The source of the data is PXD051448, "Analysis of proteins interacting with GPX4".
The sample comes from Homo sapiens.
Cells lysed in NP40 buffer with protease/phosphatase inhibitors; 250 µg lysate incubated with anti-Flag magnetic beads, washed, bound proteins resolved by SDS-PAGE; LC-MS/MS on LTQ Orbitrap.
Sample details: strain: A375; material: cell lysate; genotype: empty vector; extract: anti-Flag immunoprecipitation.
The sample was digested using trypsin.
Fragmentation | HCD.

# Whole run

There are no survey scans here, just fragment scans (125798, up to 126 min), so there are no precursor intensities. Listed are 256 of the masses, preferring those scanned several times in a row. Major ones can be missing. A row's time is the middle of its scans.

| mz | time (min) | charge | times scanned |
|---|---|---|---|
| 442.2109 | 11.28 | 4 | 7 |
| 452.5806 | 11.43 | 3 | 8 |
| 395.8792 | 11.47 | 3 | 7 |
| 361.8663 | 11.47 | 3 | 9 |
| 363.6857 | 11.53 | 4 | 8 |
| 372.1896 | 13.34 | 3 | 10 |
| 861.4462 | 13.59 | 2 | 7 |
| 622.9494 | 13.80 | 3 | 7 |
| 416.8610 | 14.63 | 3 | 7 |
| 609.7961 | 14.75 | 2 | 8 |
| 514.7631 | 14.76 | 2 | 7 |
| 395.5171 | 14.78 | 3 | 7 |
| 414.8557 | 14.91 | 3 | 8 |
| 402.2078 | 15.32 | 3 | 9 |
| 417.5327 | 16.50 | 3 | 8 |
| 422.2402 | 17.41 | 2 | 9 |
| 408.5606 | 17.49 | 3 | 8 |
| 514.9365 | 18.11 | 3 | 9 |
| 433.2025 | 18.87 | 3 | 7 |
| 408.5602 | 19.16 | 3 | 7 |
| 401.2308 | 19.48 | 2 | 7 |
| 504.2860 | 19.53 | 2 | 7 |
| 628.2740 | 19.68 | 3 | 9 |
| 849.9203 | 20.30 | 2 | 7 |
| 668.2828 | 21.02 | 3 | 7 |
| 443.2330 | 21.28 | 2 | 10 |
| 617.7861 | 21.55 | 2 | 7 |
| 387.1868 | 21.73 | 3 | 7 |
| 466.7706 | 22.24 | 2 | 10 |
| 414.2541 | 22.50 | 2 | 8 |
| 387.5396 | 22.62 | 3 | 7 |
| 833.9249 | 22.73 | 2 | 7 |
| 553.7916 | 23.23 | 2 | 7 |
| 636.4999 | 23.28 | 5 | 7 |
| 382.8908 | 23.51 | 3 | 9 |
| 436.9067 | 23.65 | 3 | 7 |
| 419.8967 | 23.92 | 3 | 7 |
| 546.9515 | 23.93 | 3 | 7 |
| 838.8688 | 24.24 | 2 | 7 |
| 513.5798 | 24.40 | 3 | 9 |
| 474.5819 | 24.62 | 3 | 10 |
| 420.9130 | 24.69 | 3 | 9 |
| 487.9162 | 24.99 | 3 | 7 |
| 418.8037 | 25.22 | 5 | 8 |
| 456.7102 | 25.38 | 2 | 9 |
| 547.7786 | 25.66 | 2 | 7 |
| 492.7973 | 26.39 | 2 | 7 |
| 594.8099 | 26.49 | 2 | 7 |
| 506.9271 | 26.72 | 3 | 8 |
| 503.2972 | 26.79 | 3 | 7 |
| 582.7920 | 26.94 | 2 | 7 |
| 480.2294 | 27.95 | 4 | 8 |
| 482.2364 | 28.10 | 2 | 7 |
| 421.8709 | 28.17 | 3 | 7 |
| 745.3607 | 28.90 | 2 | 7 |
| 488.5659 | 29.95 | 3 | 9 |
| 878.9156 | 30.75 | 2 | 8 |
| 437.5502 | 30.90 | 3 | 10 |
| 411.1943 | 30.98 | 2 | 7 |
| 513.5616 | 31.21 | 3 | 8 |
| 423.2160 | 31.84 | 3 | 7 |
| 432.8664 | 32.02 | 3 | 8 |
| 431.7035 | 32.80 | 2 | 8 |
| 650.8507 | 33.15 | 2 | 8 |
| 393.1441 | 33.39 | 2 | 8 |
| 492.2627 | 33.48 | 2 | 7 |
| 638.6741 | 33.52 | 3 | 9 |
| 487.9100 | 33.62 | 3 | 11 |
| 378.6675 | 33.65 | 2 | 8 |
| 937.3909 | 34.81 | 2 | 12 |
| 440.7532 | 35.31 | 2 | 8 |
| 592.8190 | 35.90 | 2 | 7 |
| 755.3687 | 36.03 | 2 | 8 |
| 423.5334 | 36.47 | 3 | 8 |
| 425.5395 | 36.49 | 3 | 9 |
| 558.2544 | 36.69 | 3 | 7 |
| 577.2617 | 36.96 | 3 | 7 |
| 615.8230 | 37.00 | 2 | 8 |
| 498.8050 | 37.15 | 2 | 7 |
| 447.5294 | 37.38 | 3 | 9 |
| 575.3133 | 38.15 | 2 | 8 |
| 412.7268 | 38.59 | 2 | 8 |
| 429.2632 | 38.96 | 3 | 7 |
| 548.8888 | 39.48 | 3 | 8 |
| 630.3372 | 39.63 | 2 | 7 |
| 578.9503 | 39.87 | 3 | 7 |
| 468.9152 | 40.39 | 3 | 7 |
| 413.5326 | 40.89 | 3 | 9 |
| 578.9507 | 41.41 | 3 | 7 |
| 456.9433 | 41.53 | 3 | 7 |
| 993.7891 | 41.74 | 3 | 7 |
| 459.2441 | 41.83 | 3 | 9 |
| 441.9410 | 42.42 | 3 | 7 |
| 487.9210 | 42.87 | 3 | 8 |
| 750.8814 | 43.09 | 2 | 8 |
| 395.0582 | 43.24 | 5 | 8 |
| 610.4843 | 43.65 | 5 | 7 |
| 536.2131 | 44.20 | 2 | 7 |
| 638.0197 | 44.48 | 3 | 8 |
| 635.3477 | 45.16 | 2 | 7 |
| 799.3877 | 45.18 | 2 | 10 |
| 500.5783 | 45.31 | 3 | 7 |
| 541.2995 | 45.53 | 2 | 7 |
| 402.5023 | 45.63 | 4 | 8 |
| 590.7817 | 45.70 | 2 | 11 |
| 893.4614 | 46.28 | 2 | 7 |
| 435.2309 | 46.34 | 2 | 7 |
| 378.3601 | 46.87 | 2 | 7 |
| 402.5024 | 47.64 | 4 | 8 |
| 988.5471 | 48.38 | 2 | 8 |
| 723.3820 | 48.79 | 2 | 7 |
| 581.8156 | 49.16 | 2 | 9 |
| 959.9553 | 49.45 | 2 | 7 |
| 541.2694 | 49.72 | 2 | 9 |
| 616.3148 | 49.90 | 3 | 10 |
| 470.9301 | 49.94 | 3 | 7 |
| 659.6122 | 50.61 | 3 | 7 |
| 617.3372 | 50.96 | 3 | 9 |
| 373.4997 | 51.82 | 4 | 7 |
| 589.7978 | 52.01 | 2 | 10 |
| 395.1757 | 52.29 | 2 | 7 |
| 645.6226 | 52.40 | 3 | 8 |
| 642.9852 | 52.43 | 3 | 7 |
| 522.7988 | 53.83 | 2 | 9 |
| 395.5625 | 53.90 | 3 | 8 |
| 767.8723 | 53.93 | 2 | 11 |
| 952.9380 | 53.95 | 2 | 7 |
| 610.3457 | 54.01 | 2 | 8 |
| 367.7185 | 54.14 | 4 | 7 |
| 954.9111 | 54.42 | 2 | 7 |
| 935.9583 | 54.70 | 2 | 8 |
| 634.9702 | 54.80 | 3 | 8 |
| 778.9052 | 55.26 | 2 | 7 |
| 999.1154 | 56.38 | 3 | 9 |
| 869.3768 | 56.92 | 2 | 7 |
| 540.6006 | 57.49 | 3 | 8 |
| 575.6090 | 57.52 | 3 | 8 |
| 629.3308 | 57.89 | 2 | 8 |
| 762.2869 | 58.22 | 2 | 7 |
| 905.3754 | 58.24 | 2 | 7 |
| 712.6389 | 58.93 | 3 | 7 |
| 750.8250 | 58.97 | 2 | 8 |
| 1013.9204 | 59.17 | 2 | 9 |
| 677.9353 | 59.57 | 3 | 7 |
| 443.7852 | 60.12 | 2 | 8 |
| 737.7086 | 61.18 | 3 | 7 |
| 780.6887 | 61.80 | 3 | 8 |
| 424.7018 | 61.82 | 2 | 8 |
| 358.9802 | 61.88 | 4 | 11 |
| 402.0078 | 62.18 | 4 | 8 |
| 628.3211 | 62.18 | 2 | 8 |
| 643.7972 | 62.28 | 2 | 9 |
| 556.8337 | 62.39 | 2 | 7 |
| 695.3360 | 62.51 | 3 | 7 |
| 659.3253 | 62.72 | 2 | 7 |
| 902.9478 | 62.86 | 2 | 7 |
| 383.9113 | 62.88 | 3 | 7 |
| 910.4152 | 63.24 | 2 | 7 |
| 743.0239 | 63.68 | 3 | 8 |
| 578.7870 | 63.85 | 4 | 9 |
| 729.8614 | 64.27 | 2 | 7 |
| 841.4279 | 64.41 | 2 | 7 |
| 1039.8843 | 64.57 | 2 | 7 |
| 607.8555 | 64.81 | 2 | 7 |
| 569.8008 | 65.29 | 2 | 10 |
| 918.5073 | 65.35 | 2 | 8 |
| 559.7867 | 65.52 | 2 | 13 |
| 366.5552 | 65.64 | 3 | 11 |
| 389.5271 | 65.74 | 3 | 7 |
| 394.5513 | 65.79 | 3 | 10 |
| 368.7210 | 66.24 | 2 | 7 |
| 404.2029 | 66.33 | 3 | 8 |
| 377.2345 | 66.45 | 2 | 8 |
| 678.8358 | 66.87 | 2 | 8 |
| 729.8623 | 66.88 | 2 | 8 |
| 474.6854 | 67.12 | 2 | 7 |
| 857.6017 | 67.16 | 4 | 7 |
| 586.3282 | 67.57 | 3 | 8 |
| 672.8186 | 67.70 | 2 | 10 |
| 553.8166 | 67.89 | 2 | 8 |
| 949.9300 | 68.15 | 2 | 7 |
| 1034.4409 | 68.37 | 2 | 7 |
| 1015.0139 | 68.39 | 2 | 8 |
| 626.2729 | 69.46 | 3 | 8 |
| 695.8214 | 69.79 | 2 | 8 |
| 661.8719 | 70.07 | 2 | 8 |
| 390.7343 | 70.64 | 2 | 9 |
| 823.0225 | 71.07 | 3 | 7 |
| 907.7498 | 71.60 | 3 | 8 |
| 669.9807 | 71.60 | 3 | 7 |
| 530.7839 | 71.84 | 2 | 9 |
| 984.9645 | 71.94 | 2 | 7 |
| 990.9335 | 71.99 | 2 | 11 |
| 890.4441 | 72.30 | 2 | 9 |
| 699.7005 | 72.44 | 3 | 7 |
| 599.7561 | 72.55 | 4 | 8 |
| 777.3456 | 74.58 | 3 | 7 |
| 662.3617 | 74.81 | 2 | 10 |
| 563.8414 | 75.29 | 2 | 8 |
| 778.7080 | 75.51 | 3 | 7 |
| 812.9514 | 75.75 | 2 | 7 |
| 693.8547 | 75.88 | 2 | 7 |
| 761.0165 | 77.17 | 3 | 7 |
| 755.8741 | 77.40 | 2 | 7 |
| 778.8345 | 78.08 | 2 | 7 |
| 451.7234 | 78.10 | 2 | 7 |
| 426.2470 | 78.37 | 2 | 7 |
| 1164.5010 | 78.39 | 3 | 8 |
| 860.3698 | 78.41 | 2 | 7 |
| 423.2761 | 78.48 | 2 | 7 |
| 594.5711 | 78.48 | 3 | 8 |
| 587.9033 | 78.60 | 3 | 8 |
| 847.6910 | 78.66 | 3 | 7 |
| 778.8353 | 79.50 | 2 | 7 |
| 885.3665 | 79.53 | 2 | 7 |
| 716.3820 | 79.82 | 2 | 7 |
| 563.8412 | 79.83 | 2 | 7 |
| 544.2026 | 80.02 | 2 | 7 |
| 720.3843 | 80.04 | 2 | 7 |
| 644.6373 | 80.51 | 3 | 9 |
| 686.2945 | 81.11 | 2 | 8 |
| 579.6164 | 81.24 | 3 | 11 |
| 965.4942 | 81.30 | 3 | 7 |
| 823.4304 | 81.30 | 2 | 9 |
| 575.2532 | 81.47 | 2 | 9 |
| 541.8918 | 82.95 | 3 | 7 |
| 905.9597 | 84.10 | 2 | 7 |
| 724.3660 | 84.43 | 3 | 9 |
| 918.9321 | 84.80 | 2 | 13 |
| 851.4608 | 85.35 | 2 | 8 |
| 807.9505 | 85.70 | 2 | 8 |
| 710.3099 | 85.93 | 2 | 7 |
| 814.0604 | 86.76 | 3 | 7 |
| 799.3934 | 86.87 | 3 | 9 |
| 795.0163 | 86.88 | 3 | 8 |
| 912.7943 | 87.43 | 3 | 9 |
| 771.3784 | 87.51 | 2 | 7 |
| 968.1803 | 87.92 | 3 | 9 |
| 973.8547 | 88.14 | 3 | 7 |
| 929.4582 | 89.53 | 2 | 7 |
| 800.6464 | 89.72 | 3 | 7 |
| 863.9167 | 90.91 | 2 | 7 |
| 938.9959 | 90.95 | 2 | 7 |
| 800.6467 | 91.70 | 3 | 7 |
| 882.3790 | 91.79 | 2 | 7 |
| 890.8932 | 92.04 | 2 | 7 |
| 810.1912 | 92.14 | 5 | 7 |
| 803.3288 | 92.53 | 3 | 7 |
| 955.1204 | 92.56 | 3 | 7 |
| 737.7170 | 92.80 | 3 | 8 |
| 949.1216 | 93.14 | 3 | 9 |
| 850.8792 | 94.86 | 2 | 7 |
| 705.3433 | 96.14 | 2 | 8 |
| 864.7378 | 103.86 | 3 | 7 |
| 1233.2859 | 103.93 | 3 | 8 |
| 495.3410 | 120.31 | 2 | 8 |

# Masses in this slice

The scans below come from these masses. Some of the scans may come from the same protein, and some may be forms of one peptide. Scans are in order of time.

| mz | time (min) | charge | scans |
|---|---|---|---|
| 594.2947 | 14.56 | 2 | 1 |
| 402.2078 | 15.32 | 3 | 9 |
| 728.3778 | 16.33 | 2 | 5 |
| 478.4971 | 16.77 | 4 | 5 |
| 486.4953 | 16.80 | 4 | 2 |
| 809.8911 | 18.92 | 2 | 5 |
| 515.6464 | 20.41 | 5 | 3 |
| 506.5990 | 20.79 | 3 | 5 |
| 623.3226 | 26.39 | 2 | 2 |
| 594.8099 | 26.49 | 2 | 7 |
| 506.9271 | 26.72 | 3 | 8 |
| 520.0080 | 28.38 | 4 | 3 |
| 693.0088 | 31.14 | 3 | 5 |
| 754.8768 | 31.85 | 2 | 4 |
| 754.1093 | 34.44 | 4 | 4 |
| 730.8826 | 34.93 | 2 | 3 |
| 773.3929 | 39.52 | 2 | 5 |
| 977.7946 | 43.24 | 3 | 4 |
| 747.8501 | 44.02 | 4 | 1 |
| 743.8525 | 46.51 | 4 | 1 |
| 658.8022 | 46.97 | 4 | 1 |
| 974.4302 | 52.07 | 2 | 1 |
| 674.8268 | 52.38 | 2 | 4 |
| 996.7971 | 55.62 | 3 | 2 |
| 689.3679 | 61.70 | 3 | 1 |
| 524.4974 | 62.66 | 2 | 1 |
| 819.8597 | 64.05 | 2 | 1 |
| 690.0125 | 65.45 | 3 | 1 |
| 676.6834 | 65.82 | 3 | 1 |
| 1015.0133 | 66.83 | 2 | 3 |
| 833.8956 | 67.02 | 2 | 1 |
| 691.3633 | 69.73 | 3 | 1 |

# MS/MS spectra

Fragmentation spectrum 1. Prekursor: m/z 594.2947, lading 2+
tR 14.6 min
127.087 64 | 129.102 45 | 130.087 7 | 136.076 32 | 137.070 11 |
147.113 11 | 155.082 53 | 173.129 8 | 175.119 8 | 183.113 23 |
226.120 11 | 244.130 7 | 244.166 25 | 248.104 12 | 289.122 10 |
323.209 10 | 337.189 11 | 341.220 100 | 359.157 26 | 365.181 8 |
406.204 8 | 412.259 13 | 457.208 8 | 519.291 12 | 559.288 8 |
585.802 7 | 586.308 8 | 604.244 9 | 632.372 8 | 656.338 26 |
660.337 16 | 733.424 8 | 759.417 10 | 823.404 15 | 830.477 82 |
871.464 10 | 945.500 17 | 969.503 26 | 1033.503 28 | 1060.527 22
Best hit: GPQ(-17.03)VYTM(+15.99)APPK 75%
Interpreted peaks: 147.113 (y1) | 244.166 (y2) | 341.220 (y3) | 412.259 (y4) | 559.288 (y5) | 660.337 (y6) | 823.404 (y7) | 1033.503 (y9) | 155.082 (b2) | 365.181 (b4) | 129.102 (y1-H2O) | 130.087 (y1-NH3) | 323.209 (y3-H2O) | 969.503 (y9-CH4SO) | 137.070 (b2-H2O) | 248.104 (b3-H2O) | 127.087 (a2) | 337.189 (a4) | 136.076 (imm. Y)

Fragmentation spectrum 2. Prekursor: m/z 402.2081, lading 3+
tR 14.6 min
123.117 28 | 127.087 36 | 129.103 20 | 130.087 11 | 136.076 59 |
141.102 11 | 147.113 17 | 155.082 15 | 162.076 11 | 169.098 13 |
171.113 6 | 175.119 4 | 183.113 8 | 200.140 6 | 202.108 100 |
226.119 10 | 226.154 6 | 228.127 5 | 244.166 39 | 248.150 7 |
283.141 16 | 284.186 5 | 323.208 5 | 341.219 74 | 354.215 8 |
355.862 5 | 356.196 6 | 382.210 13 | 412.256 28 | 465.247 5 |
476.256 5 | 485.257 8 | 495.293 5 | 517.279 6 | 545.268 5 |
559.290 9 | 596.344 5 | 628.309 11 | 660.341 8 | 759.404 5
Best hit: GPQVYTM(+15.99)APPK 99%
Interpreted peaks: 147.113 (y1) | 244.166 (y2) | 341.219 (y3) | 171.113 (y3 2+) | 412.256 (y4) | 559.290 (y5) | 660.341 (y6) | 155.082 (b2) | 283.141 (b3) | 382.210 (b4) | 545.268 (b5) | 129.103 (y1-H2O) | 130.087 (y1-NH3) | 226.154 (y2-H2O) | 323.208 (y3-H2O) | 495.293 (y5-CH4SO) | 596.344 (y6-CH4SO) | 759.404 (y7-CH4SO) | 628.309 (b6-H2O) | 127.087 (a2) | 354.215 (a4) | 517.279 (a5) | 141.102 (int AP-CO) | 169.098 (int AP) | 226.119 (int PQ) | 136.076 (imm. Y)

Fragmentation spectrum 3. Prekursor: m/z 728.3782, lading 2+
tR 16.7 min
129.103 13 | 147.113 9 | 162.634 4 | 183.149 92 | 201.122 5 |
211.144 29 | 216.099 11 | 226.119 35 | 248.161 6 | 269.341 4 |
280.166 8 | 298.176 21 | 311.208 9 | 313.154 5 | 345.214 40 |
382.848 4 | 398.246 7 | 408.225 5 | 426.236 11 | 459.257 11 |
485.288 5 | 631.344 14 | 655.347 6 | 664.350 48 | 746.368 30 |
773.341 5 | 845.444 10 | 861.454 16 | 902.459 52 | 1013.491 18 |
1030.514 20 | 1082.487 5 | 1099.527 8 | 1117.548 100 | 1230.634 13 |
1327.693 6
Best hit: GAPISQGVDTANPTK 99%
Interpreted peaks: 147.113 (y1) | 248.161 (y2) | 345.214 (y3) | 459.257 (y4) | 631.344 (y6) | 746.368 (y7) | 845.444 (y8) | 902.459 (y9) | 1030.514 (y10) | 1117.548 (y11) | 1230.634 (y12) | 1327.693 (y13) | 664.350 (y13 2+) | 226.119 (b3) | 426.236 (b5) | 129.103 (y1-H2O) | 1013.491 (y10-NH3) | 655.347 (y13-H2O 2+) | 408.225 (b5-H2O) | 183.149 (int PI-CO) | 201.122 (int IS) | 211.144 (int PI) | 216.099 (int SQ) | 280.166 (int PIS-H2O) | 298.176 (int PIS) | 313.154 (int NPT)

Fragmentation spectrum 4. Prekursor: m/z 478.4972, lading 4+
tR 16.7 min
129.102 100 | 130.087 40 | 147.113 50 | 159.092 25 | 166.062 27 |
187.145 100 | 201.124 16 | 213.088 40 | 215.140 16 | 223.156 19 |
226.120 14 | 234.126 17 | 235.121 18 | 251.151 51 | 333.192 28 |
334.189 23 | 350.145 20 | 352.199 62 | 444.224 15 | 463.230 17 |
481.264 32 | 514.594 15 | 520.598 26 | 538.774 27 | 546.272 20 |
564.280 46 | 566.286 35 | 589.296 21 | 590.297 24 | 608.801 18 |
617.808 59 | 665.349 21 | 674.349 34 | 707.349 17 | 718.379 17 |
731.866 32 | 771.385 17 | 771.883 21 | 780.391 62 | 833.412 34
Best hit: TLHPDLGTDKDKEQWK 99%
Interpreted peaks: 147.113 (y1) | 333.192 (y2) | 590.297 (y4) | 833.412 (y6) | 481.264 (y7 2+) | 538.774 (y8 2+) | 589.296 (y9 2+) | 617.808 (y10 2+) | 674.349 (y11 2+) | 731.866 (y12 2+) | 780.391 (y13 2+) | 520.598 (y13 3+) | 566.286 (y14 3+) | 215.140 (b2) | 352.199 (b3) | 564.280 (b5) | 129.102 (y1-H2O) | 130.087 (y1-NH3) | 444.224 (y3-NH3) | 608.801 (y10-H2O 2+) | 665.349 (y11-H2O 2+) | 771.385 (y13-H2O 2+) | 771.883 (y13-NH3 2+) | 334.189 (b3-H2O) | 546.272 (b5-H2O) | 187.145 (a2) | 213.088 (int PD) | 223.156 (int LH-CO) | 235.121 (int HP) | 251.151 (int LH) | 350.145 (int HPD) | 463.230 (int LHPD) | 159.092 (imm. W)

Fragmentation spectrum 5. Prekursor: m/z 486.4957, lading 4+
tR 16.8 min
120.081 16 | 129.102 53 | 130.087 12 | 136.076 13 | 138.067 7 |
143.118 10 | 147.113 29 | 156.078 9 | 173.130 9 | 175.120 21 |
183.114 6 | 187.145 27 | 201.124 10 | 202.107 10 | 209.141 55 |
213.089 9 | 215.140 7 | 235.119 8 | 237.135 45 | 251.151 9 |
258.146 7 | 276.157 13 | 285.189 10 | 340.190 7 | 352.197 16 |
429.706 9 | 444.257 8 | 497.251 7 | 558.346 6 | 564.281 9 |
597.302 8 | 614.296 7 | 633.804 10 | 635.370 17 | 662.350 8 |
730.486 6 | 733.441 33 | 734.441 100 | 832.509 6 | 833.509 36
Best hit: TLHPDLGTDKDKEQW(+31.99)K 35%
Interpreted peaks: 147.113 (y1) | 497.251 (y7 2+) | 633.804 (y10 2+) | 215.140 (b2) | 352.197 (b3) | 564.281 (b5) | 597.302 (b11 2+) | 129.102 (y1-H2O) | 130.087 (y1-NH3) | 187.145 (a2)

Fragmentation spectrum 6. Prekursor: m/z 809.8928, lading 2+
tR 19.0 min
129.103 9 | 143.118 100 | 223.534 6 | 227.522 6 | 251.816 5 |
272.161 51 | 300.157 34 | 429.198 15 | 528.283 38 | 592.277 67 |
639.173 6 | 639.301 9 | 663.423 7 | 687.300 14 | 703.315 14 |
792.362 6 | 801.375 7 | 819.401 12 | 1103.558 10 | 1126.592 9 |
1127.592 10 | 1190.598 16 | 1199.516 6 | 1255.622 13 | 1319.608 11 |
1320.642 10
Best hit: (+57.02)-LEESGGGLVQP(+15.99)GGSMK 20%; or (+57.02)-LEESGGGLVQPGGSM(+15.99)K 15%
Interpreted peaks under the best match: 592.277 (y6) | 819.401 (y8) | 1103.558 (y12) | 1190.598 (y13) | 1319.608 (y14) | 300.157 (b2) | 429.198 (b3) | 687.300 (b7) | 129.103 (y1-H2O) | 703.315 (y7-NH3) | 143.118 (a1) | 272.161 (a2) | 801.375 (precursor-NH3 2+)

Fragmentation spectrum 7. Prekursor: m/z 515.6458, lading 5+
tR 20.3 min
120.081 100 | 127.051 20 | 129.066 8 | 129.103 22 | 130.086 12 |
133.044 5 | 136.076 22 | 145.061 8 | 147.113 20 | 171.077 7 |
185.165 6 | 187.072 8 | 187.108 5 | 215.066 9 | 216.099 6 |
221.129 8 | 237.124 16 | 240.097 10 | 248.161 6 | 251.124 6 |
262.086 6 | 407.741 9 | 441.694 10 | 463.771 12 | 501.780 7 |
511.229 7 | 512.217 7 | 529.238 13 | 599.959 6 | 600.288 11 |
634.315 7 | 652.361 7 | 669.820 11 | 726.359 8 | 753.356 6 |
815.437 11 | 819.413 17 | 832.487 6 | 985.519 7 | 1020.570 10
Best hit: QQGNTFTC(+57.02)SVLHEGLHNHHTEK 90%
Interpreted peaks: 147.113 (y1) | 669.820 (y11 2+) | 726.359 (y12 2+) | 819.413 (y14 2+) | 599.959 (y15 3+) | 529.238 (b5) | 129.103 (y1-H2O) | 130.086 (y1-NH3) | 240.097 (b2-NH3) | 511.229 (b5-H2O) | 187.072 (int EG) | 187.108 (int SV) | 216.099 (int NT) | 262.086 (int TC(+57.02)) | 120.081 (imm. F) | 133.044 (imm. C(cam)) | 600.288 (y15 3+ iso1)

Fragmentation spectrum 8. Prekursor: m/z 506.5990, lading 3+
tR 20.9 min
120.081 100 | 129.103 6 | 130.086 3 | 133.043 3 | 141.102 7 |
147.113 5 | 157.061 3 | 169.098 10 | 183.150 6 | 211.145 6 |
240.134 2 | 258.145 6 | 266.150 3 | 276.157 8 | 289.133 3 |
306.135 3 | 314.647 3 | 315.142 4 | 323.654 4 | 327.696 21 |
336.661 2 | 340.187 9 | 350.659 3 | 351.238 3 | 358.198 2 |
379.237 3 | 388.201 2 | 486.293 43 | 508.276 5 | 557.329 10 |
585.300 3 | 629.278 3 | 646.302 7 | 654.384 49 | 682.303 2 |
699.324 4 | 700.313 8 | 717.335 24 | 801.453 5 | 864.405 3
Best hit: C(+57.02)KVNSGAFPAPIEK 99%
Interpreted peaks: 147.113 (y1) | 276.157 (y2) | 486.293 (y4) | 557.329 (y5) | 654.384 (y6) | 327.696 (y6 2+) | 801.453 (y7) | 289.133 (b2) | 388.201 (b3) | 646.302 (b6) | 323.654 (b6 2+) | 717.335 (b7) | 864.405 (b8) | 129.103 (y1-H2O) | 130.086 (y1-NH3) | 258.145 (y2-H2O) | 629.278 (b6-NH3) | 314.647 (b6-H2O 2+) | 315.142 (b6-NH3 2+) | 699.324 (b7-H2O) | 700.313 (b7-NH3) | 350.659 (b7-NH3 2+) | 133.043 (a1) | 141.102 (int PA-CO) | 169.098 (int PA) | 183.150 (int PI-CO) | 211.145 (int PI) | 266.150 (int PAP) | 340.187 (int PIE) | 379.237 (int PAPI) | 508.276 (int PAPIE) | 120.081 (imm. F)

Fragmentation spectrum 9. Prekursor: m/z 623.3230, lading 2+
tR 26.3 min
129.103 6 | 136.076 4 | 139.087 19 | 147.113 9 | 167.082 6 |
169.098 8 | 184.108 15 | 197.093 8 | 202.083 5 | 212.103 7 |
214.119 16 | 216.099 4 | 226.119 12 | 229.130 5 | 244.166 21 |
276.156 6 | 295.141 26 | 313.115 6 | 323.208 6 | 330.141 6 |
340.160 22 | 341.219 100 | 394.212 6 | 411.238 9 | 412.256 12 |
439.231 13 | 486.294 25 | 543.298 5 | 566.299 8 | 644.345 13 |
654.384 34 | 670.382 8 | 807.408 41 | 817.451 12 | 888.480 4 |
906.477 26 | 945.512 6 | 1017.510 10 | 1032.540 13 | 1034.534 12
Relative to scan 2, the neutral mass is about 41.03 Da heavier. The peaks in common include that scan's y1, y2, y3 and y4.
Best hit: (+57.02)-GPQVYTMAPPK 85%
Interpreted peaks: 147.113 (y1) | 244.166 (y2) | 341.219 (y3) | 412.256 (y4) | 543.298 (y5) | 644.345 (y6) | 807.408 (y7) | 906.477 (y8) | 1034.534 (y9) | 566.299 (y10 2+) | 212.103 (b2) | 340.160 (b3) | 439.231 (b4) | 129.103 (y1-H2O) | 323.208 (y3-H2O) | 1017.510 (y9-NH3) | 184.108 (a2) | 411.238 (a4) | 169.098 (int AP) | 226.119 (int PQ) | 136.076 (imm. Y)

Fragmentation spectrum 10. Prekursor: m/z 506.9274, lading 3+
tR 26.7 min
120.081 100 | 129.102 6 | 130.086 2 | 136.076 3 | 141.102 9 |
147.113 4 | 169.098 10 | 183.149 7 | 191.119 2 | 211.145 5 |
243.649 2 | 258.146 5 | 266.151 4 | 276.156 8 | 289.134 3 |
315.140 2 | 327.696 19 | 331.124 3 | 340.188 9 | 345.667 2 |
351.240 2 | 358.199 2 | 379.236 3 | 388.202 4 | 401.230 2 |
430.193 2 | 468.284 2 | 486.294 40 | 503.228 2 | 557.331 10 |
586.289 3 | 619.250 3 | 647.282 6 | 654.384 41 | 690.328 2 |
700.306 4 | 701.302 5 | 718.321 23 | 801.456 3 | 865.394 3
Against scan 8, this peptide measures about 0.99 Da heavier. The peaks in common include scan 8's b3, y1, y2, y4, y5, y6, y6 2+ and y7. Shifted by that mass: that scan's b6 to 647.282, b7 to 718.321, b8 to 865.394.
Best hit: C(+57.02)KVN(+0.98)SGAFPAPIEK 98%
Interpreted peaks: 147.113 (y1) | 276.156 (y2) | 486.294 (y4) | 243.649 (y4 2+) | 557.331 (y5) | 654.384 (y6) | 327.696 (y6 2+) | 801.456 (y7) | 401.230 (y7 2+) | 289.134 (b2) | 388.202 (b3) | 503.228 (b4) | 647.282 (b6) | 718.321 (b7) | 865.394 (b8) | 129.102 (y1-H2O) | 130.086 (y1-NH3) | 258.146 (y2-H2O) | 468.284 (y4-H2O) | 315.140 (b6-H2O 2+) | 700.306 (b7-H2O) | 690.328 (a7) | 141.102 (int PA-CO) | 169.098 (int PA) | 183.149 (int PI-CO) | 211.145 (int PI) | 266.151 (int PAP) | 331.124 (int N(+0.98)SGA) | 340.188 (int PIE) | 379.236 (int PAPI) | 120.081 (imm. F)

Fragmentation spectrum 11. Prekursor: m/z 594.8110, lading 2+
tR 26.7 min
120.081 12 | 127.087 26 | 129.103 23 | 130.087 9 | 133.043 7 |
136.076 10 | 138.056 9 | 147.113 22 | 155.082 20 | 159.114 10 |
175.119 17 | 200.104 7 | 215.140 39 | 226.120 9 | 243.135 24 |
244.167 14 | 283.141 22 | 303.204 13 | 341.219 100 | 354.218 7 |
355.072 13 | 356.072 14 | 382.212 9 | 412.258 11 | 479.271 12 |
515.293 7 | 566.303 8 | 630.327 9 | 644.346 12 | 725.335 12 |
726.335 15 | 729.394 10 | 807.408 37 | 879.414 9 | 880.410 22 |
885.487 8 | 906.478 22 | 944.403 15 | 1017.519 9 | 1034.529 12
Relative to scan 9, this peptide measures about 57.02 Da lighter. Shared peaks include that scan's y2, y3, y4, y6, y7, y8, y9 and y10 2+. Shifted by that mass: that scan's b2 to 155.082, b3 to 283.141, b4 to 382.212.
Best hit: GPQVYTMAPPK 99%
Interpreted peaks: 147.113 (y1) | 244.167 (y2) | 341.219 (y3) | 412.258 (y4) | 644.346 (y6) | 807.408 (y7) | 906.478 (y8) | 1034.529 (y9) | 566.303 (y10 2+) | 155.082 (b2) | 283.141 (b3) | 382.212 (b4) | 129.103 (y1-H2O) | 130.087 (y1-NH3) | 1017.519 (y9-NH3) | 127.087 (a2) | 354.218 (a4) | 226.120 (int PQ) | 136.076 (imm. Y)

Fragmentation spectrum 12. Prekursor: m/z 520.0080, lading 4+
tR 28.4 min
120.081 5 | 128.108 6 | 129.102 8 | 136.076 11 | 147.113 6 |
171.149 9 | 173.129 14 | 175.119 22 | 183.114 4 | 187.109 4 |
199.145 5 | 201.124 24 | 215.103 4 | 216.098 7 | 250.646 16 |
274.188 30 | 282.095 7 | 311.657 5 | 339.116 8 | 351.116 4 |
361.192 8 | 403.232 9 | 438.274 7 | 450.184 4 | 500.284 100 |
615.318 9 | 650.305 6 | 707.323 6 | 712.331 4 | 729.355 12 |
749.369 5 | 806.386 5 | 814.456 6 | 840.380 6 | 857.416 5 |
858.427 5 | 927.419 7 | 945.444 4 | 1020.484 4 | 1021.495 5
Best hit: QSVFSAP(+15.99)SLSAGASAAEPLDR 35%
Interpreted peaks: 175.119 (y1) | 403.232 (y3) | 500.284 (y4) | 250.646 (y4 2+) | 858.427 (y8) | 216.098 (b2) | 173.129 (int SL-CO) | 183.114 (int SL-H2O) | 187.109 (int SV) | 201.124 (int SL) | 120.081 (imm. F)

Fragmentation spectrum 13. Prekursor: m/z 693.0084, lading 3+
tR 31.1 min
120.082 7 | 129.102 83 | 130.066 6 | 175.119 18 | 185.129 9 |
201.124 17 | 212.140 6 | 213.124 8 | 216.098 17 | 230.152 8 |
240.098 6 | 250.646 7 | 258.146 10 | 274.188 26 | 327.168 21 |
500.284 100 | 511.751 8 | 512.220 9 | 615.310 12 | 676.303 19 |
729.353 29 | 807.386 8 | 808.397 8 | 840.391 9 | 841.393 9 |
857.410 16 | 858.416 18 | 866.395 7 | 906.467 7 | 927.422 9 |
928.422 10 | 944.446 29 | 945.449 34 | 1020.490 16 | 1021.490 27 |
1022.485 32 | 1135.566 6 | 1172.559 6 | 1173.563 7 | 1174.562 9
Best hit: QSVFSAP(+15.99)SLSAGASAAEPLDR 35%
Interpreted peaks: 175.119 (y1) | 500.284 (y4) | 250.646 (y4 2+) | 858.416 (y8) | 729.353 (y15 2+) | 808.397 (y17 2+) | 216.098 (b2) | 1020.490 (b10) | 841.393 (y8-NH3) | 120.082 (imm. F)

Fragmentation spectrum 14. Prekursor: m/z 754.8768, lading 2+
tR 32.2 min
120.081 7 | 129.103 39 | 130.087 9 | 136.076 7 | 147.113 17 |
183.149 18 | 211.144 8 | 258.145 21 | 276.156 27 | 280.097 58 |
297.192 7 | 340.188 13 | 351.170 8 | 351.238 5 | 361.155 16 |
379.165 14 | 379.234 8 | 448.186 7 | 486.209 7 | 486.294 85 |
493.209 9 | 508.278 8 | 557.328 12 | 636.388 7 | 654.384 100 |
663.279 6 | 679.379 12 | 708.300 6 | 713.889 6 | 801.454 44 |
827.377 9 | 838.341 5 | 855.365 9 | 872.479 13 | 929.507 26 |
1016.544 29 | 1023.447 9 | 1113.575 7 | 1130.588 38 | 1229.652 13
Relative to scan 8, this peptide measures about 9.04 Da lighter. Shared peaks include that scan's y1, y2, y4, y5, y6 and y7. Shifted by that mass: scan 8's b2 to 280.097, b3 to 379.165, b7 to 708.300, b8 to 855.365.
Best hit: C(+47.98)KVNSGAFPAPIEK 90%
Interpreted peaks: 147.113 (y1) | 276.156 (y2) | 486.294 (y4) | 557.328 (y5) | 654.384 (y6) | 801.454 (y7) | 929.507 (y9) | 1016.544 (y10) | 1130.588 (y11) | 1229.652 (y12) | 679.379 (y13 2+) | 280.097 (b2) | 379.165 (b3) | 493.209 (b4) | 708.300 (b7) | 855.365 (b8) | 129.103 (y1-H2O) | 130.087 (y1-NH3) | 258.145 (y2-H2O) | 361.155 (b3-H2O) | 838.341 (b8-NH3) | 351.170 (a3) | 827.377 (a8) | 183.149 (int PI-CO) | 211.144 (int PI) | 340.188 (int PIE) | 379.234 (int PAPI) | 508.278 (int PAPIE) | 120.081 (imm. F)

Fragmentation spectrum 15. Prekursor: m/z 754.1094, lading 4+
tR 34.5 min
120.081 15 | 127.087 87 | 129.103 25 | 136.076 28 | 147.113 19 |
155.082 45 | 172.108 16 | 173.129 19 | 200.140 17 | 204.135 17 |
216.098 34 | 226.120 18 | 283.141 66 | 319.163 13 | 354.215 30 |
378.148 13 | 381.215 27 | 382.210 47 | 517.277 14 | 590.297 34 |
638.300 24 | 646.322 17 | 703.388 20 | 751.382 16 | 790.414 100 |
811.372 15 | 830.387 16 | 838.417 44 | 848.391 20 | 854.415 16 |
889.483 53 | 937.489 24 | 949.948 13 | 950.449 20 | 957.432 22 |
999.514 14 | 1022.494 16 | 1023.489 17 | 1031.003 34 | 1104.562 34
Best hit: GPQVYTMAPPK(+57.02)EEM(+15.99)TQSQVSITC(+57.02)MVK 15%; or GPQVYTMAPPKE(+57.02)EM(+15.99)TQSQVSITC(+57.02)MVK 10%; or GPQVYTMAPPKEE(+57.02)M(+15.99)TQSQVSITC(+57.02)MVK 10%
Interpreted peaks under the best match: 147.113 (y1) | 638.300 (y5) | 751.382 (y6) | 838.417 (y7) | 937.489 (y8) | 155.082 (b2) | 283.141 (b3) | 382.210 (b4) | 646.322 (b6) | 848.391 (b8) | 129.103 (y1-H2O) | 830.387 (b8-H2O) | 127.087 (a2) | 354.215 (a4) | 216.098 (int QS) | 226.120 (int PQ) | 136.076 (imm. Y)

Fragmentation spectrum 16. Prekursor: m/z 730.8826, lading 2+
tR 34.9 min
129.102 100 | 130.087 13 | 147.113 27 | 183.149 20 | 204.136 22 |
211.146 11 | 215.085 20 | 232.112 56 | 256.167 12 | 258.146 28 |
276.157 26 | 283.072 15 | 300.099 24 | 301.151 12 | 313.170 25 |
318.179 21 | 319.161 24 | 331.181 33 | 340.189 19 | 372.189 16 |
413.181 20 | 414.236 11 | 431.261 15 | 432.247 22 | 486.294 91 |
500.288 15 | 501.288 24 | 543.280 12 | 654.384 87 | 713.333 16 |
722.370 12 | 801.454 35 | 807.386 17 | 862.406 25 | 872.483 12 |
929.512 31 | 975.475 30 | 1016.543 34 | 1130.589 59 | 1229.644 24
Against scan 8, this peptide measures about 57.02 Da lighter. Shared peaks include that scan's y1, y2, y4, y6 and y7. Shifted by that mass: scan 8's b2 to 232.112, b3 to 331.181, b8 to 807.386.
Best hit: CKVNSGAFPAPIEK 99%
Interpreted peaks: 147.113 (y1) | 276.157 (y2) | 486.294 (y4) | 654.384 (y6) | 801.454 (y7) | 872.483 (y8) | 929.512 (y9) | 1016.543 (y10) | 1130.589 (y11) | 232.112 (b2) | 331.181 (b3) | 807.386 (b8) | 975.475 (b10) | 129.102 (y1-H2O) | 130.087 (y1-NH3) | 258.146 (y2-H2O) | 215.085 (b2-NH3) | 313.170 (b3-H2O) | 722.370 (precursor-NH3 2+) | 183.149 (int PI-CO) | 211.146 (int PI) | 301.151 (int VNS) | 340.189 (int PIE)

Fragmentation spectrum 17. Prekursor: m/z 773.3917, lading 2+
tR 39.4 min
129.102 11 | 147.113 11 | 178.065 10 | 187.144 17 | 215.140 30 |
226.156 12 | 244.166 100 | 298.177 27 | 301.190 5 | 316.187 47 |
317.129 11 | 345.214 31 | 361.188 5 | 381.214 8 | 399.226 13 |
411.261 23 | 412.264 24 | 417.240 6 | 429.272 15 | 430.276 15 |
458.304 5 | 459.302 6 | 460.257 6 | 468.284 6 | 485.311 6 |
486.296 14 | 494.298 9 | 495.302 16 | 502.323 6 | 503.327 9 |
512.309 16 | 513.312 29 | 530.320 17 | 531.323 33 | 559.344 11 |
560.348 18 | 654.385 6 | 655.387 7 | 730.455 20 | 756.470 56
Best hit: (+27.99)-C(+57.02)KVNSGAFPAPIEK 35%
Interpreted peaks: 147.113 (y1) | 486.296 (y4) | 654.385 (y6) | 317.129 (b2) | 129.102 (y1-H2O) | 468.284 (y4-H2O)

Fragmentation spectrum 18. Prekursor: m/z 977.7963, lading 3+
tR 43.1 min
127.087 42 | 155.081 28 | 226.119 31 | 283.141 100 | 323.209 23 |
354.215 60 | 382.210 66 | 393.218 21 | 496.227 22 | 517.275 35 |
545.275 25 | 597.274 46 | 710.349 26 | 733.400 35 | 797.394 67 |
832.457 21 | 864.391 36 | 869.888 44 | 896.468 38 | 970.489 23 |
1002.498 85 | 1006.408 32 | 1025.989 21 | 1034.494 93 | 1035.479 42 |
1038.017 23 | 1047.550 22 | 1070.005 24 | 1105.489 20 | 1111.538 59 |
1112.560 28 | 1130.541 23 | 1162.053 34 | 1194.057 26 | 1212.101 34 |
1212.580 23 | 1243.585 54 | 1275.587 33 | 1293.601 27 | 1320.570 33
Best hit: none found

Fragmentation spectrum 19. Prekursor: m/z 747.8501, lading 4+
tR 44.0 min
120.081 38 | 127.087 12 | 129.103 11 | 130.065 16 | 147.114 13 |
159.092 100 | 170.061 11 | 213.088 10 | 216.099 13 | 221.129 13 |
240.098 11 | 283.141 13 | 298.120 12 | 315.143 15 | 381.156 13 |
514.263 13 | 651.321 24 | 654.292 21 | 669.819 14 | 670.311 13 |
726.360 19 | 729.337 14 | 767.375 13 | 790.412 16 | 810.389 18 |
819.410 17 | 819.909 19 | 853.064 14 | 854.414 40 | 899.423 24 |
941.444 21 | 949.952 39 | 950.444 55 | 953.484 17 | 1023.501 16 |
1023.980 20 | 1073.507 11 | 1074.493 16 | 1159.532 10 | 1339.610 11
Best hit: GPQVYTM(+31.99)APPKEEMTQSQVSITC(+57.02)M(+15.99)VK 20%; or GPQVYTMAPPKEEM(+31.99)TQSQVSITC(+57.02)M(+15.99)VK 15%
Interpreted peaks under the best match: 147.114 (y1) | 654.292 (y5) | 767.375 (y6) | 854.414 (y7) | 953.484 (y8) | 283.141 (b3) | 1074.493 (b10) | 129.103 (y1-H2O) | 790.412 (y7-CH4SO) | 1159.532 (b21-NH3 2+) | 127.087 (a2)

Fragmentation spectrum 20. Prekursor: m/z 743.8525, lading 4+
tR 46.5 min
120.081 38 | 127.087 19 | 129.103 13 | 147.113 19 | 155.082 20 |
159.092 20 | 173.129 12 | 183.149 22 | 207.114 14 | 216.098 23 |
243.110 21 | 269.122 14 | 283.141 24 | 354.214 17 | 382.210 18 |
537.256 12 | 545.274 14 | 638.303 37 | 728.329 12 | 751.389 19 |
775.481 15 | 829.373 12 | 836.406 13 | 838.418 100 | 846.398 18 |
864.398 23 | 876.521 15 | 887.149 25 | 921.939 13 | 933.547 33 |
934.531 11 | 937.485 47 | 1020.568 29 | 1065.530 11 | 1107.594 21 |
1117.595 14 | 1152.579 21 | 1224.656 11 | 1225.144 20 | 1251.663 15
Compared with scan 2, the neutral mass is about 1767.78 Da heavier. The peaks in common include scan 2's b2, b3, b4, b5 and y1.
Best hit: GPQVYTM(+15.99)APPKEEM(+15.99)TQSQVSITC(+57.02)MVK 98%
Interpreted peaks: 147.113 (y1) | 537.256 (y4) | 638.303 (y5) | 751.389 (y6) | 838.418 (y7) | 937.485 (y8) | 1152.579 (y10) | 155.082 (b2) | 283.141 (b3) | 382.210 (b4) | 545.274 (b5) | 864.398 (b8) | 129.103 (y1-H2O) | 127.087 (a2) | 354.214 (a4) | 836.406 (a8) | 216.098 (int QS) | 728.329 (int PPKEEM(+15.99))

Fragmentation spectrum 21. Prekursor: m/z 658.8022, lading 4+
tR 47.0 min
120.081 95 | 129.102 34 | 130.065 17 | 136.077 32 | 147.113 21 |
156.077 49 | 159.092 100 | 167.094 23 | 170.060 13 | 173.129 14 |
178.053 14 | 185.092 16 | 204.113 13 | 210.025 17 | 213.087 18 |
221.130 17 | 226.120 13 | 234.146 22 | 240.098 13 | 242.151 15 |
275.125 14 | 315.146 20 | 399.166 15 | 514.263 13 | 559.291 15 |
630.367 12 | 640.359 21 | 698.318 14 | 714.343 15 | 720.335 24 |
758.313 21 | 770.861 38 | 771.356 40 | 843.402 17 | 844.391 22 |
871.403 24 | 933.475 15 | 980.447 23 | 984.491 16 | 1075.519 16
Best hit: ETWQQGNTFTC(+57.02)SVLHEGLHNHH 90%
Interpreted peaks: 156.077 (y1) | 714.343 (y6) | 980.447 (y8) | 720.335 (y12 2+) | 770.861 (y13 2+) | 844.391 (y14 2+) | 275.125 (y2-H2O) | 1075.519 (y9-H2O) | 213.087 (b2-H2O) | 399.166 (b3-H2O) | 315.146 (int WQ) | 120.081 (imm. F) | 159.092 (imm. W) | 771.356 (y13 2+ iso1)

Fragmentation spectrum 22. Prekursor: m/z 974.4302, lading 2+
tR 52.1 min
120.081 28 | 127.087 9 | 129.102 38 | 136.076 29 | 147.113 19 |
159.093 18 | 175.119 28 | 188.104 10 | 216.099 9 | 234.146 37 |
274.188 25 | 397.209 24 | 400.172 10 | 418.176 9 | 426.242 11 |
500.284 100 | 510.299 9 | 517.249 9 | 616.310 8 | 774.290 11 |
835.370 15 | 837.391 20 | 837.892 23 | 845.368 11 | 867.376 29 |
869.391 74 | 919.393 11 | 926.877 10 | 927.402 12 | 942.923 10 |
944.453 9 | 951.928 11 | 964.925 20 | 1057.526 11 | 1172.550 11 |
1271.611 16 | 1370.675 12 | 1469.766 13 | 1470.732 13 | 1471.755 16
Best hit: no peptide assigned

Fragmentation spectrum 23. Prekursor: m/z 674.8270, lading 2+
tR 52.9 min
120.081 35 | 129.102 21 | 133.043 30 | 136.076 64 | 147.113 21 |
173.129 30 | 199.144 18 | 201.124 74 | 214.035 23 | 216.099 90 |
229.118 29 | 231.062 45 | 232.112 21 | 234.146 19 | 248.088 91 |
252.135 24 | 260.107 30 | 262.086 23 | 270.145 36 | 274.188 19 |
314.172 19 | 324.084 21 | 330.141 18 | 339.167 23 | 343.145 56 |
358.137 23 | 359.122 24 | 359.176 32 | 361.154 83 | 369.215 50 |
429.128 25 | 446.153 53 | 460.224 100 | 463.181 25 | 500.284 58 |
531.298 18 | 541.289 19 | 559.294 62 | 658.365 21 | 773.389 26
Best hit: VTC(+57.02)VVVDISQND 99%
Interpreted peaks: 248.088 (y2) | 463.181 (y4) | 201.124 (b2) | 361.154 (b3) | 460.224 (b4) | 559.294 (b5) | 658.365 (b6) | 773.389 (b7) | 231.062 (y2-NH3) | 358.137 (y3-H2O) | 359.122 (y3-NH3) | 446.153 (y4-NH3) | 343.145 (b3-H2O) | 173.129 (a2) | 531.298 (a5) | 199.144 (int VV) | 216.099 (int SQ) | 229.118 (int DI) | 232.112 (int C(+57.02)V-CO) | 260.107 (int C(+57.02)V) | 262.086 (int TC(+57.02)) | 314.172 (int VVD) | 330.141 (int SQN) | 359.176 (int C(+57.02)VV) | 133.043 (imm. C(cam))

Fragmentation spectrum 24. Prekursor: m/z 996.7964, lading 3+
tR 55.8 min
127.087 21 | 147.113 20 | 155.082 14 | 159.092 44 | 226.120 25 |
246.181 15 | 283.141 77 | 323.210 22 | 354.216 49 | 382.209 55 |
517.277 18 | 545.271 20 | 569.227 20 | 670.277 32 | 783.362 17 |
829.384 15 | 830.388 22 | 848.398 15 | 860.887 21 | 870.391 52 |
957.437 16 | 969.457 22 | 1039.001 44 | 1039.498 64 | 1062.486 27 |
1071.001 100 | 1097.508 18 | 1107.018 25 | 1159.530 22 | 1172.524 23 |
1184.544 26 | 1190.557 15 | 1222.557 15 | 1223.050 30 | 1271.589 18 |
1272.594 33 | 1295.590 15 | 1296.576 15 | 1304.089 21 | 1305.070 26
Best hit: GPQVYTMAPPKEEM(+15.99)TQSQVSITC(+57.02)M(+31.99)VK 35%
Interpreted peaks: 147.113 (y1) | 246.181 (y2) | 670.277 (y5) | 783.362 (y6) | 870.391 (y7) | 969.457 (y8) | 1184.544 (y10) | 1071.001 (y18 2+) | 1222.557 (y21 2+) | 1304.089 (y22 2+) | 155.082 (b2) | 283.141 (b3) | 382.209 (b4) | 545.271 (b5) | 848.398 (b8) | 1295.590 (y11-NH3) | 1039.001 (y18-CH4SO 2+) | 1062.486 (y18-NH3 2+) | 1097.508 (y19-H2O 2+) | 1190.557 (y21-CH4SO 2+) | 830.388 (b8-H2O) | 127.087 (a2) | 517.277 (a5) | 226.120 (int PQ) | 323.210 (int PPK) | 1039.498 (y18-CH4SO 2+ iso1) | 1223.050 (y21 2+ iso1)

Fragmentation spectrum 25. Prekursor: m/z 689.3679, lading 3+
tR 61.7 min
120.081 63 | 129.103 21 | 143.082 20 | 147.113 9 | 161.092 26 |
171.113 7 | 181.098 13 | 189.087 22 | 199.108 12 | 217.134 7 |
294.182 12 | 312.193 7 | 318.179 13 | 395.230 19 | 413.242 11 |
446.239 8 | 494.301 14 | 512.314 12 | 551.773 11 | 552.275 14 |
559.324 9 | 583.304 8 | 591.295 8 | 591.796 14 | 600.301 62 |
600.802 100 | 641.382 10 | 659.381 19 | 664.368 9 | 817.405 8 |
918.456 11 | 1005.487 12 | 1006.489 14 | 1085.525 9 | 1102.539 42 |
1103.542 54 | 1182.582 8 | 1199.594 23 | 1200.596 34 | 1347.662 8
Best hit: YSVQFKLPDVYGVFQFK via the M+1 peak 50%
Interpreted peaks: 147.113 (y1) | 294.182 (y2) | 1102.539 (y9) | 551.773 (y9 2+) | 1199.594 (y10) | 600.301 (y10 2+) | 552.275 (y4-NH3) | 1085.525 (y9-NH3) | 1182.582 (y10-NH3) | 591.295 (y10-H2O 2+) | 591.796 (y10-NH3 2+) | 120.081 (imm. F) | 600.802 (y10 2+ iso1) | 1103.542 (y9 iso1) | 1200.596 (y10 iso1)

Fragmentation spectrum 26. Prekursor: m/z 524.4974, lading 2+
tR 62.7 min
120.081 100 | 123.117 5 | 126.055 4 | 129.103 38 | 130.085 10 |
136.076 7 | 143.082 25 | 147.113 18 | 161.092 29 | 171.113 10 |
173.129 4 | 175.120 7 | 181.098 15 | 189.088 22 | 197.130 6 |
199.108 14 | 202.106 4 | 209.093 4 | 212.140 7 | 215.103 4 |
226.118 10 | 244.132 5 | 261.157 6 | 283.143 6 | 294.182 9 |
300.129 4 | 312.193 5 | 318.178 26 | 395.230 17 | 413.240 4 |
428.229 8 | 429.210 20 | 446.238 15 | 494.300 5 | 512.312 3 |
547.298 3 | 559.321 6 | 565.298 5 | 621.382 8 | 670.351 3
Best hit: not identified

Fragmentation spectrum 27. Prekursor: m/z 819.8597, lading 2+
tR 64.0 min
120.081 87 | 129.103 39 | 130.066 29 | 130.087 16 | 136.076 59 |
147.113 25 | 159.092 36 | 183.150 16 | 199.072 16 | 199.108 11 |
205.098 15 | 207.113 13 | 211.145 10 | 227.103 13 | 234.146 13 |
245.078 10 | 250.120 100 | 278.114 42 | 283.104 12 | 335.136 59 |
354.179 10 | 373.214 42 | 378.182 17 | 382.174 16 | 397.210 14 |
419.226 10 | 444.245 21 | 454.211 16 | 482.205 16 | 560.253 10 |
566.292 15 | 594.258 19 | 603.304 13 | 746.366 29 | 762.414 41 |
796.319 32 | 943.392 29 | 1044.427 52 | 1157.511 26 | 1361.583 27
Best hit: (+57.02)-GYGFITFSDSEC(+57.02)AK 70%
Interpreted peaks: 147.113 (y1) | 378.182 (y3) | 594.258 (y5) | 796.319 (y7) | 943.392 (y8) | 1044.427 (y9) | 1157.511 (y10) | 278.114 (b2) | 335.136 (b3) | 482.205 (b4) | 129.103 (y1-H2O) | 130.087 (y1-NH3) | 250.120 (a2) | 454.211 (a4) | 205.098 (int GF) | 120.081 (imm. F) | 136.076 (imm. Y)

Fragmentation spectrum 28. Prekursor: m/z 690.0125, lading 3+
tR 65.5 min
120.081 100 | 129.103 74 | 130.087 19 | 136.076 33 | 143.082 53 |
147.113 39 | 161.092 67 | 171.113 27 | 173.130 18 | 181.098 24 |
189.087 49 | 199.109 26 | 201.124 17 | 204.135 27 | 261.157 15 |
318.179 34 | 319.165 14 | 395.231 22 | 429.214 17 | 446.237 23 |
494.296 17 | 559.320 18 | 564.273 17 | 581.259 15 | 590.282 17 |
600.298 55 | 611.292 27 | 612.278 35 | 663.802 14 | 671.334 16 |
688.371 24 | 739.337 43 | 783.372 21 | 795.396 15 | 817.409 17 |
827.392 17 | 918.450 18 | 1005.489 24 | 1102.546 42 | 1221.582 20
Best hit: none found

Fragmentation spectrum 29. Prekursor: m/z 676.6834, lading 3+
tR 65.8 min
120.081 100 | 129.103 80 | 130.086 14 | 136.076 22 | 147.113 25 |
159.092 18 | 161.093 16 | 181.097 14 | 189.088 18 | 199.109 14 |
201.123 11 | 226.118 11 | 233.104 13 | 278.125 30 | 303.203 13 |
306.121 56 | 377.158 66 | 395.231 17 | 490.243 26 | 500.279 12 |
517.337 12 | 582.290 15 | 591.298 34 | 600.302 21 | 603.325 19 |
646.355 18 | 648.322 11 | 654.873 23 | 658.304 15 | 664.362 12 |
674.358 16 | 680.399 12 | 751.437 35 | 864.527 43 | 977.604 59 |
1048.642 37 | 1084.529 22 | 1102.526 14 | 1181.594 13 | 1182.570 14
Best hit: unknown

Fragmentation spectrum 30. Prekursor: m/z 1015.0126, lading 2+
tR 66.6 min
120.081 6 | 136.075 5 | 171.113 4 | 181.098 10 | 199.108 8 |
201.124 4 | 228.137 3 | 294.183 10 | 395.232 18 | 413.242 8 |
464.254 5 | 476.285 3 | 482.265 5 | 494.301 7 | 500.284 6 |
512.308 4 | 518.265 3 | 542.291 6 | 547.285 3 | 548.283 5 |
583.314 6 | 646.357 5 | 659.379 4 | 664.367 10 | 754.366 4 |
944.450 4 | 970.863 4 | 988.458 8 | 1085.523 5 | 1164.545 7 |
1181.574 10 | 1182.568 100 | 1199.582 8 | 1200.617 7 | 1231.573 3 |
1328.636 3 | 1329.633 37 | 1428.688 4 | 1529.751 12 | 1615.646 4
Best hit: STPTLTVFPPSTEELQGN(-17.03)K 20%; or STPTLTVFPPSTEELQ(-17.03)GNK 15%
Interpreted peaks under the best match: 542.291 (y5) | 988.458 (y9) | 1085.523 (y10) | 1182.568 (y11) | 1329.633 (y12) | 1428.688 (y13) | 1529.751 (y14) | 1164.545 (y11-H2O) | 482.265 (b5-H2O) | 583.314 (b6-H2O) | 171.113 (int TP-CO) | 181.098 (int TP-H2O) | 199.108 (int TP) | 201.124 (int TV) | 413.242 (int TPTL) | 512.308 (int PTLTV) | 659.379 (int PTLTVF) | 120.081 (imm. F)

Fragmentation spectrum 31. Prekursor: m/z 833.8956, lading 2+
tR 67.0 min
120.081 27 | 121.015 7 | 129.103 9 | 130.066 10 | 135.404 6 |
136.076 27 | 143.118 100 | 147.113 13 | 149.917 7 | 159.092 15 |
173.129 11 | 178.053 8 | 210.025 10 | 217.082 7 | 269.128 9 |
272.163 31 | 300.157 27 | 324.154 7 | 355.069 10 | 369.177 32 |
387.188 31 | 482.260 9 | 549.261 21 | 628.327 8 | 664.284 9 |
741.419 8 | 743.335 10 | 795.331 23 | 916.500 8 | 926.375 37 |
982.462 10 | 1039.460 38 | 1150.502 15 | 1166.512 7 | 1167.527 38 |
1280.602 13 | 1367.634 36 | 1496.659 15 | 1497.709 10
Best hit: (+57.02)-IESIQLMMDSETGR 75%; or IE(+57.02)SIQLMMDSETGR 5%
Interpreted peaks under the best match: 549.261 (y5) | 664.284 (y6) | 795.331 (y7) | 926.375 (y8) | 1039.460 (y9) | 1167.527 (y10) | 1280.602 (y11) | 1367.634 (y12) | 1496.659 (y13) | 300.157 (b2) | 387.188 (b3) | 628.327 (b5) | 741.419 (b6) | 1150.502 (y10-NH3) | 369.177 (b3-H2O) | 482.260 (b4-H2O) | 143.118 (a1) | 272.163 (a2) | 217.082 (int ES)

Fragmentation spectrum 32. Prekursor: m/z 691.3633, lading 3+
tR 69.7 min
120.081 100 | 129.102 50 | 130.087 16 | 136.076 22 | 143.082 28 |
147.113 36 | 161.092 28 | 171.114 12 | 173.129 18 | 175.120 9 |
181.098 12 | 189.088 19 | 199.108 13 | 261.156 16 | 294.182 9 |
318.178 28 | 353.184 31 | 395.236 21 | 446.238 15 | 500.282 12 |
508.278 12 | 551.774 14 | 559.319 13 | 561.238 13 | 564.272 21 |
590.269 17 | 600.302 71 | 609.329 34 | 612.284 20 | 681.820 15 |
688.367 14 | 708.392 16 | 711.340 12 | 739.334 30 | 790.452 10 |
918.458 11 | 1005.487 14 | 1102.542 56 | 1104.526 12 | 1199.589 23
Best hit: (+26.02)-STPTLTVFPPSTEELQGNK 35%
Interpreted peaks: 147.113 (y1) | 261.156 (y2) | 318.178 (y3) | 446.238 (y4) | 559.319 (y5) | 688.367 (y6) | 918.458 (y8) | 1005.487 (y9) | 1102.542 (y10) | 551.774 (y10 2+) | 1199.589 (y11) | 600.302 (y11 2+) | 129.102 (y1-H2O) | 130.087 (y1-NH3) | 508.278 (b5-H2O) | 609.329 (b6-H2O) | 708.392 (b7-H2O) | 161.092 (int ST-CO) | 171.114 (int TP-CO) | 181.098 (int TP-H2O) | 189.088 (int ST) | 199.108 (int TP) | 120.081 (imm. F)

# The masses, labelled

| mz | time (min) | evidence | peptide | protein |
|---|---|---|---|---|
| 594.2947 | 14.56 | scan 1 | GPQ(-17.03)VYTM(+15.99)APPK (uncertain) | - |
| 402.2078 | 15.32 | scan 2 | GPQVYTM(+15.99)APPK | - |
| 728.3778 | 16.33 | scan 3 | GAPISQGVDTANPTK | - |
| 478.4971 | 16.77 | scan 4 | TLHPDLGTDKDKEQWK | LDHA |
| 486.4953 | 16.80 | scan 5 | TLHPDLGTDKDKEQW(+31.99)K (only a guess) | LDHA, if the peptide is right |
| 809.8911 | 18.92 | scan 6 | (+57.02)-LEESGGGLVQP(+15.99)GGSMK (only a guess) | - |
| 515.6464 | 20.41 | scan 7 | QQGNTFTC(+57.02)SVLHEGLHNHHTEK | - |
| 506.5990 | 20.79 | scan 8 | C(+57.02)KVNSGAFPAPIEK | - |
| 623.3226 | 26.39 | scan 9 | (+57.02)-GPQVYTMAPPK | - |
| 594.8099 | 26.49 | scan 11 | GPQVYTMAPPK | - |
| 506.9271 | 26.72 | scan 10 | C(+57.02)KVN(+0.98)SGAFPAPIEK | - |
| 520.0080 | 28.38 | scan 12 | QSVFSAP(+15.99)SLSAGASAAEPLDR (only a guess) | ITPR3, if the peptide is right |
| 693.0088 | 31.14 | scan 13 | QSVFSAP(+15.99)SLSAGASAAEPLDR (only a guess) | ITPR3, if the peptide is right |
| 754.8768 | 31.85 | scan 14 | C(+47.98)KVNSGAFPAPIEK | - |
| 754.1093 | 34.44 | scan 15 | GPQVYTMAPPK(+57.02)EEM(+15.99)TQSQVSITC(+57.02)MVK (only a guess) | - |
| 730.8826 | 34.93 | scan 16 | CKVNSGAFPAPIEK | - |
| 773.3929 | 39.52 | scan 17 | (+27.99)-C(+57.02)KVNSGAFPAPIEK (only a guess) | - |
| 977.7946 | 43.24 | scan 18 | unknown | - |
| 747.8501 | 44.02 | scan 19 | GPQVYTM(+31.99)APPKEEMTQSQVSITC(+57.02)M(+15.99)VK (only a guess) | - |
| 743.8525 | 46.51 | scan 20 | GPQVYTM(+15.99)APPKEEM(+15.99)TQSQVSITC(+57.02)MVK | - |
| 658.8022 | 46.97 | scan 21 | ETWQQGNTFTC(+57.02)SVLHEGLHNHH | - |
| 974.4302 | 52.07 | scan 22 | unknown | - |
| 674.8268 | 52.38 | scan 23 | VTC(+57.02)VVVDISQND | - |
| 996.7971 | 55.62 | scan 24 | GPQVYTMAPPKEEM(+15.99)TQSQVSITC(+57.02)M(+31.99)VK (only a guess) | - |
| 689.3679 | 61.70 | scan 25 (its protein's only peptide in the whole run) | YSVQFKLPDVYGVFQFK via the M+1 peak (uncertain) | DDOST, if the peptide is right (rests on one peptide) |
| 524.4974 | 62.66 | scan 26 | unknown | - |
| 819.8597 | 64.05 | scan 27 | (+57.02)-GYGFITFSDSEC(+57.02)AK (uncertain) | RBM39, if the peptide is right |
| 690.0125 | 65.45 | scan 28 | unknown | - |
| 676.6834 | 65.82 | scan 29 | unknown | - |
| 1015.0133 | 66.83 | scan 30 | STPTLTVFPPSTEELQGN(-17.03)K (only a guess) | - |
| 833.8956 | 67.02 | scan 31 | (+57.02)-IESIQLMMDSETGR (site uncertain) | RBM39 |
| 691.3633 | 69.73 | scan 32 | (+26.02)-STPTLTVFPPSTEELQGNK (only a guess) | - |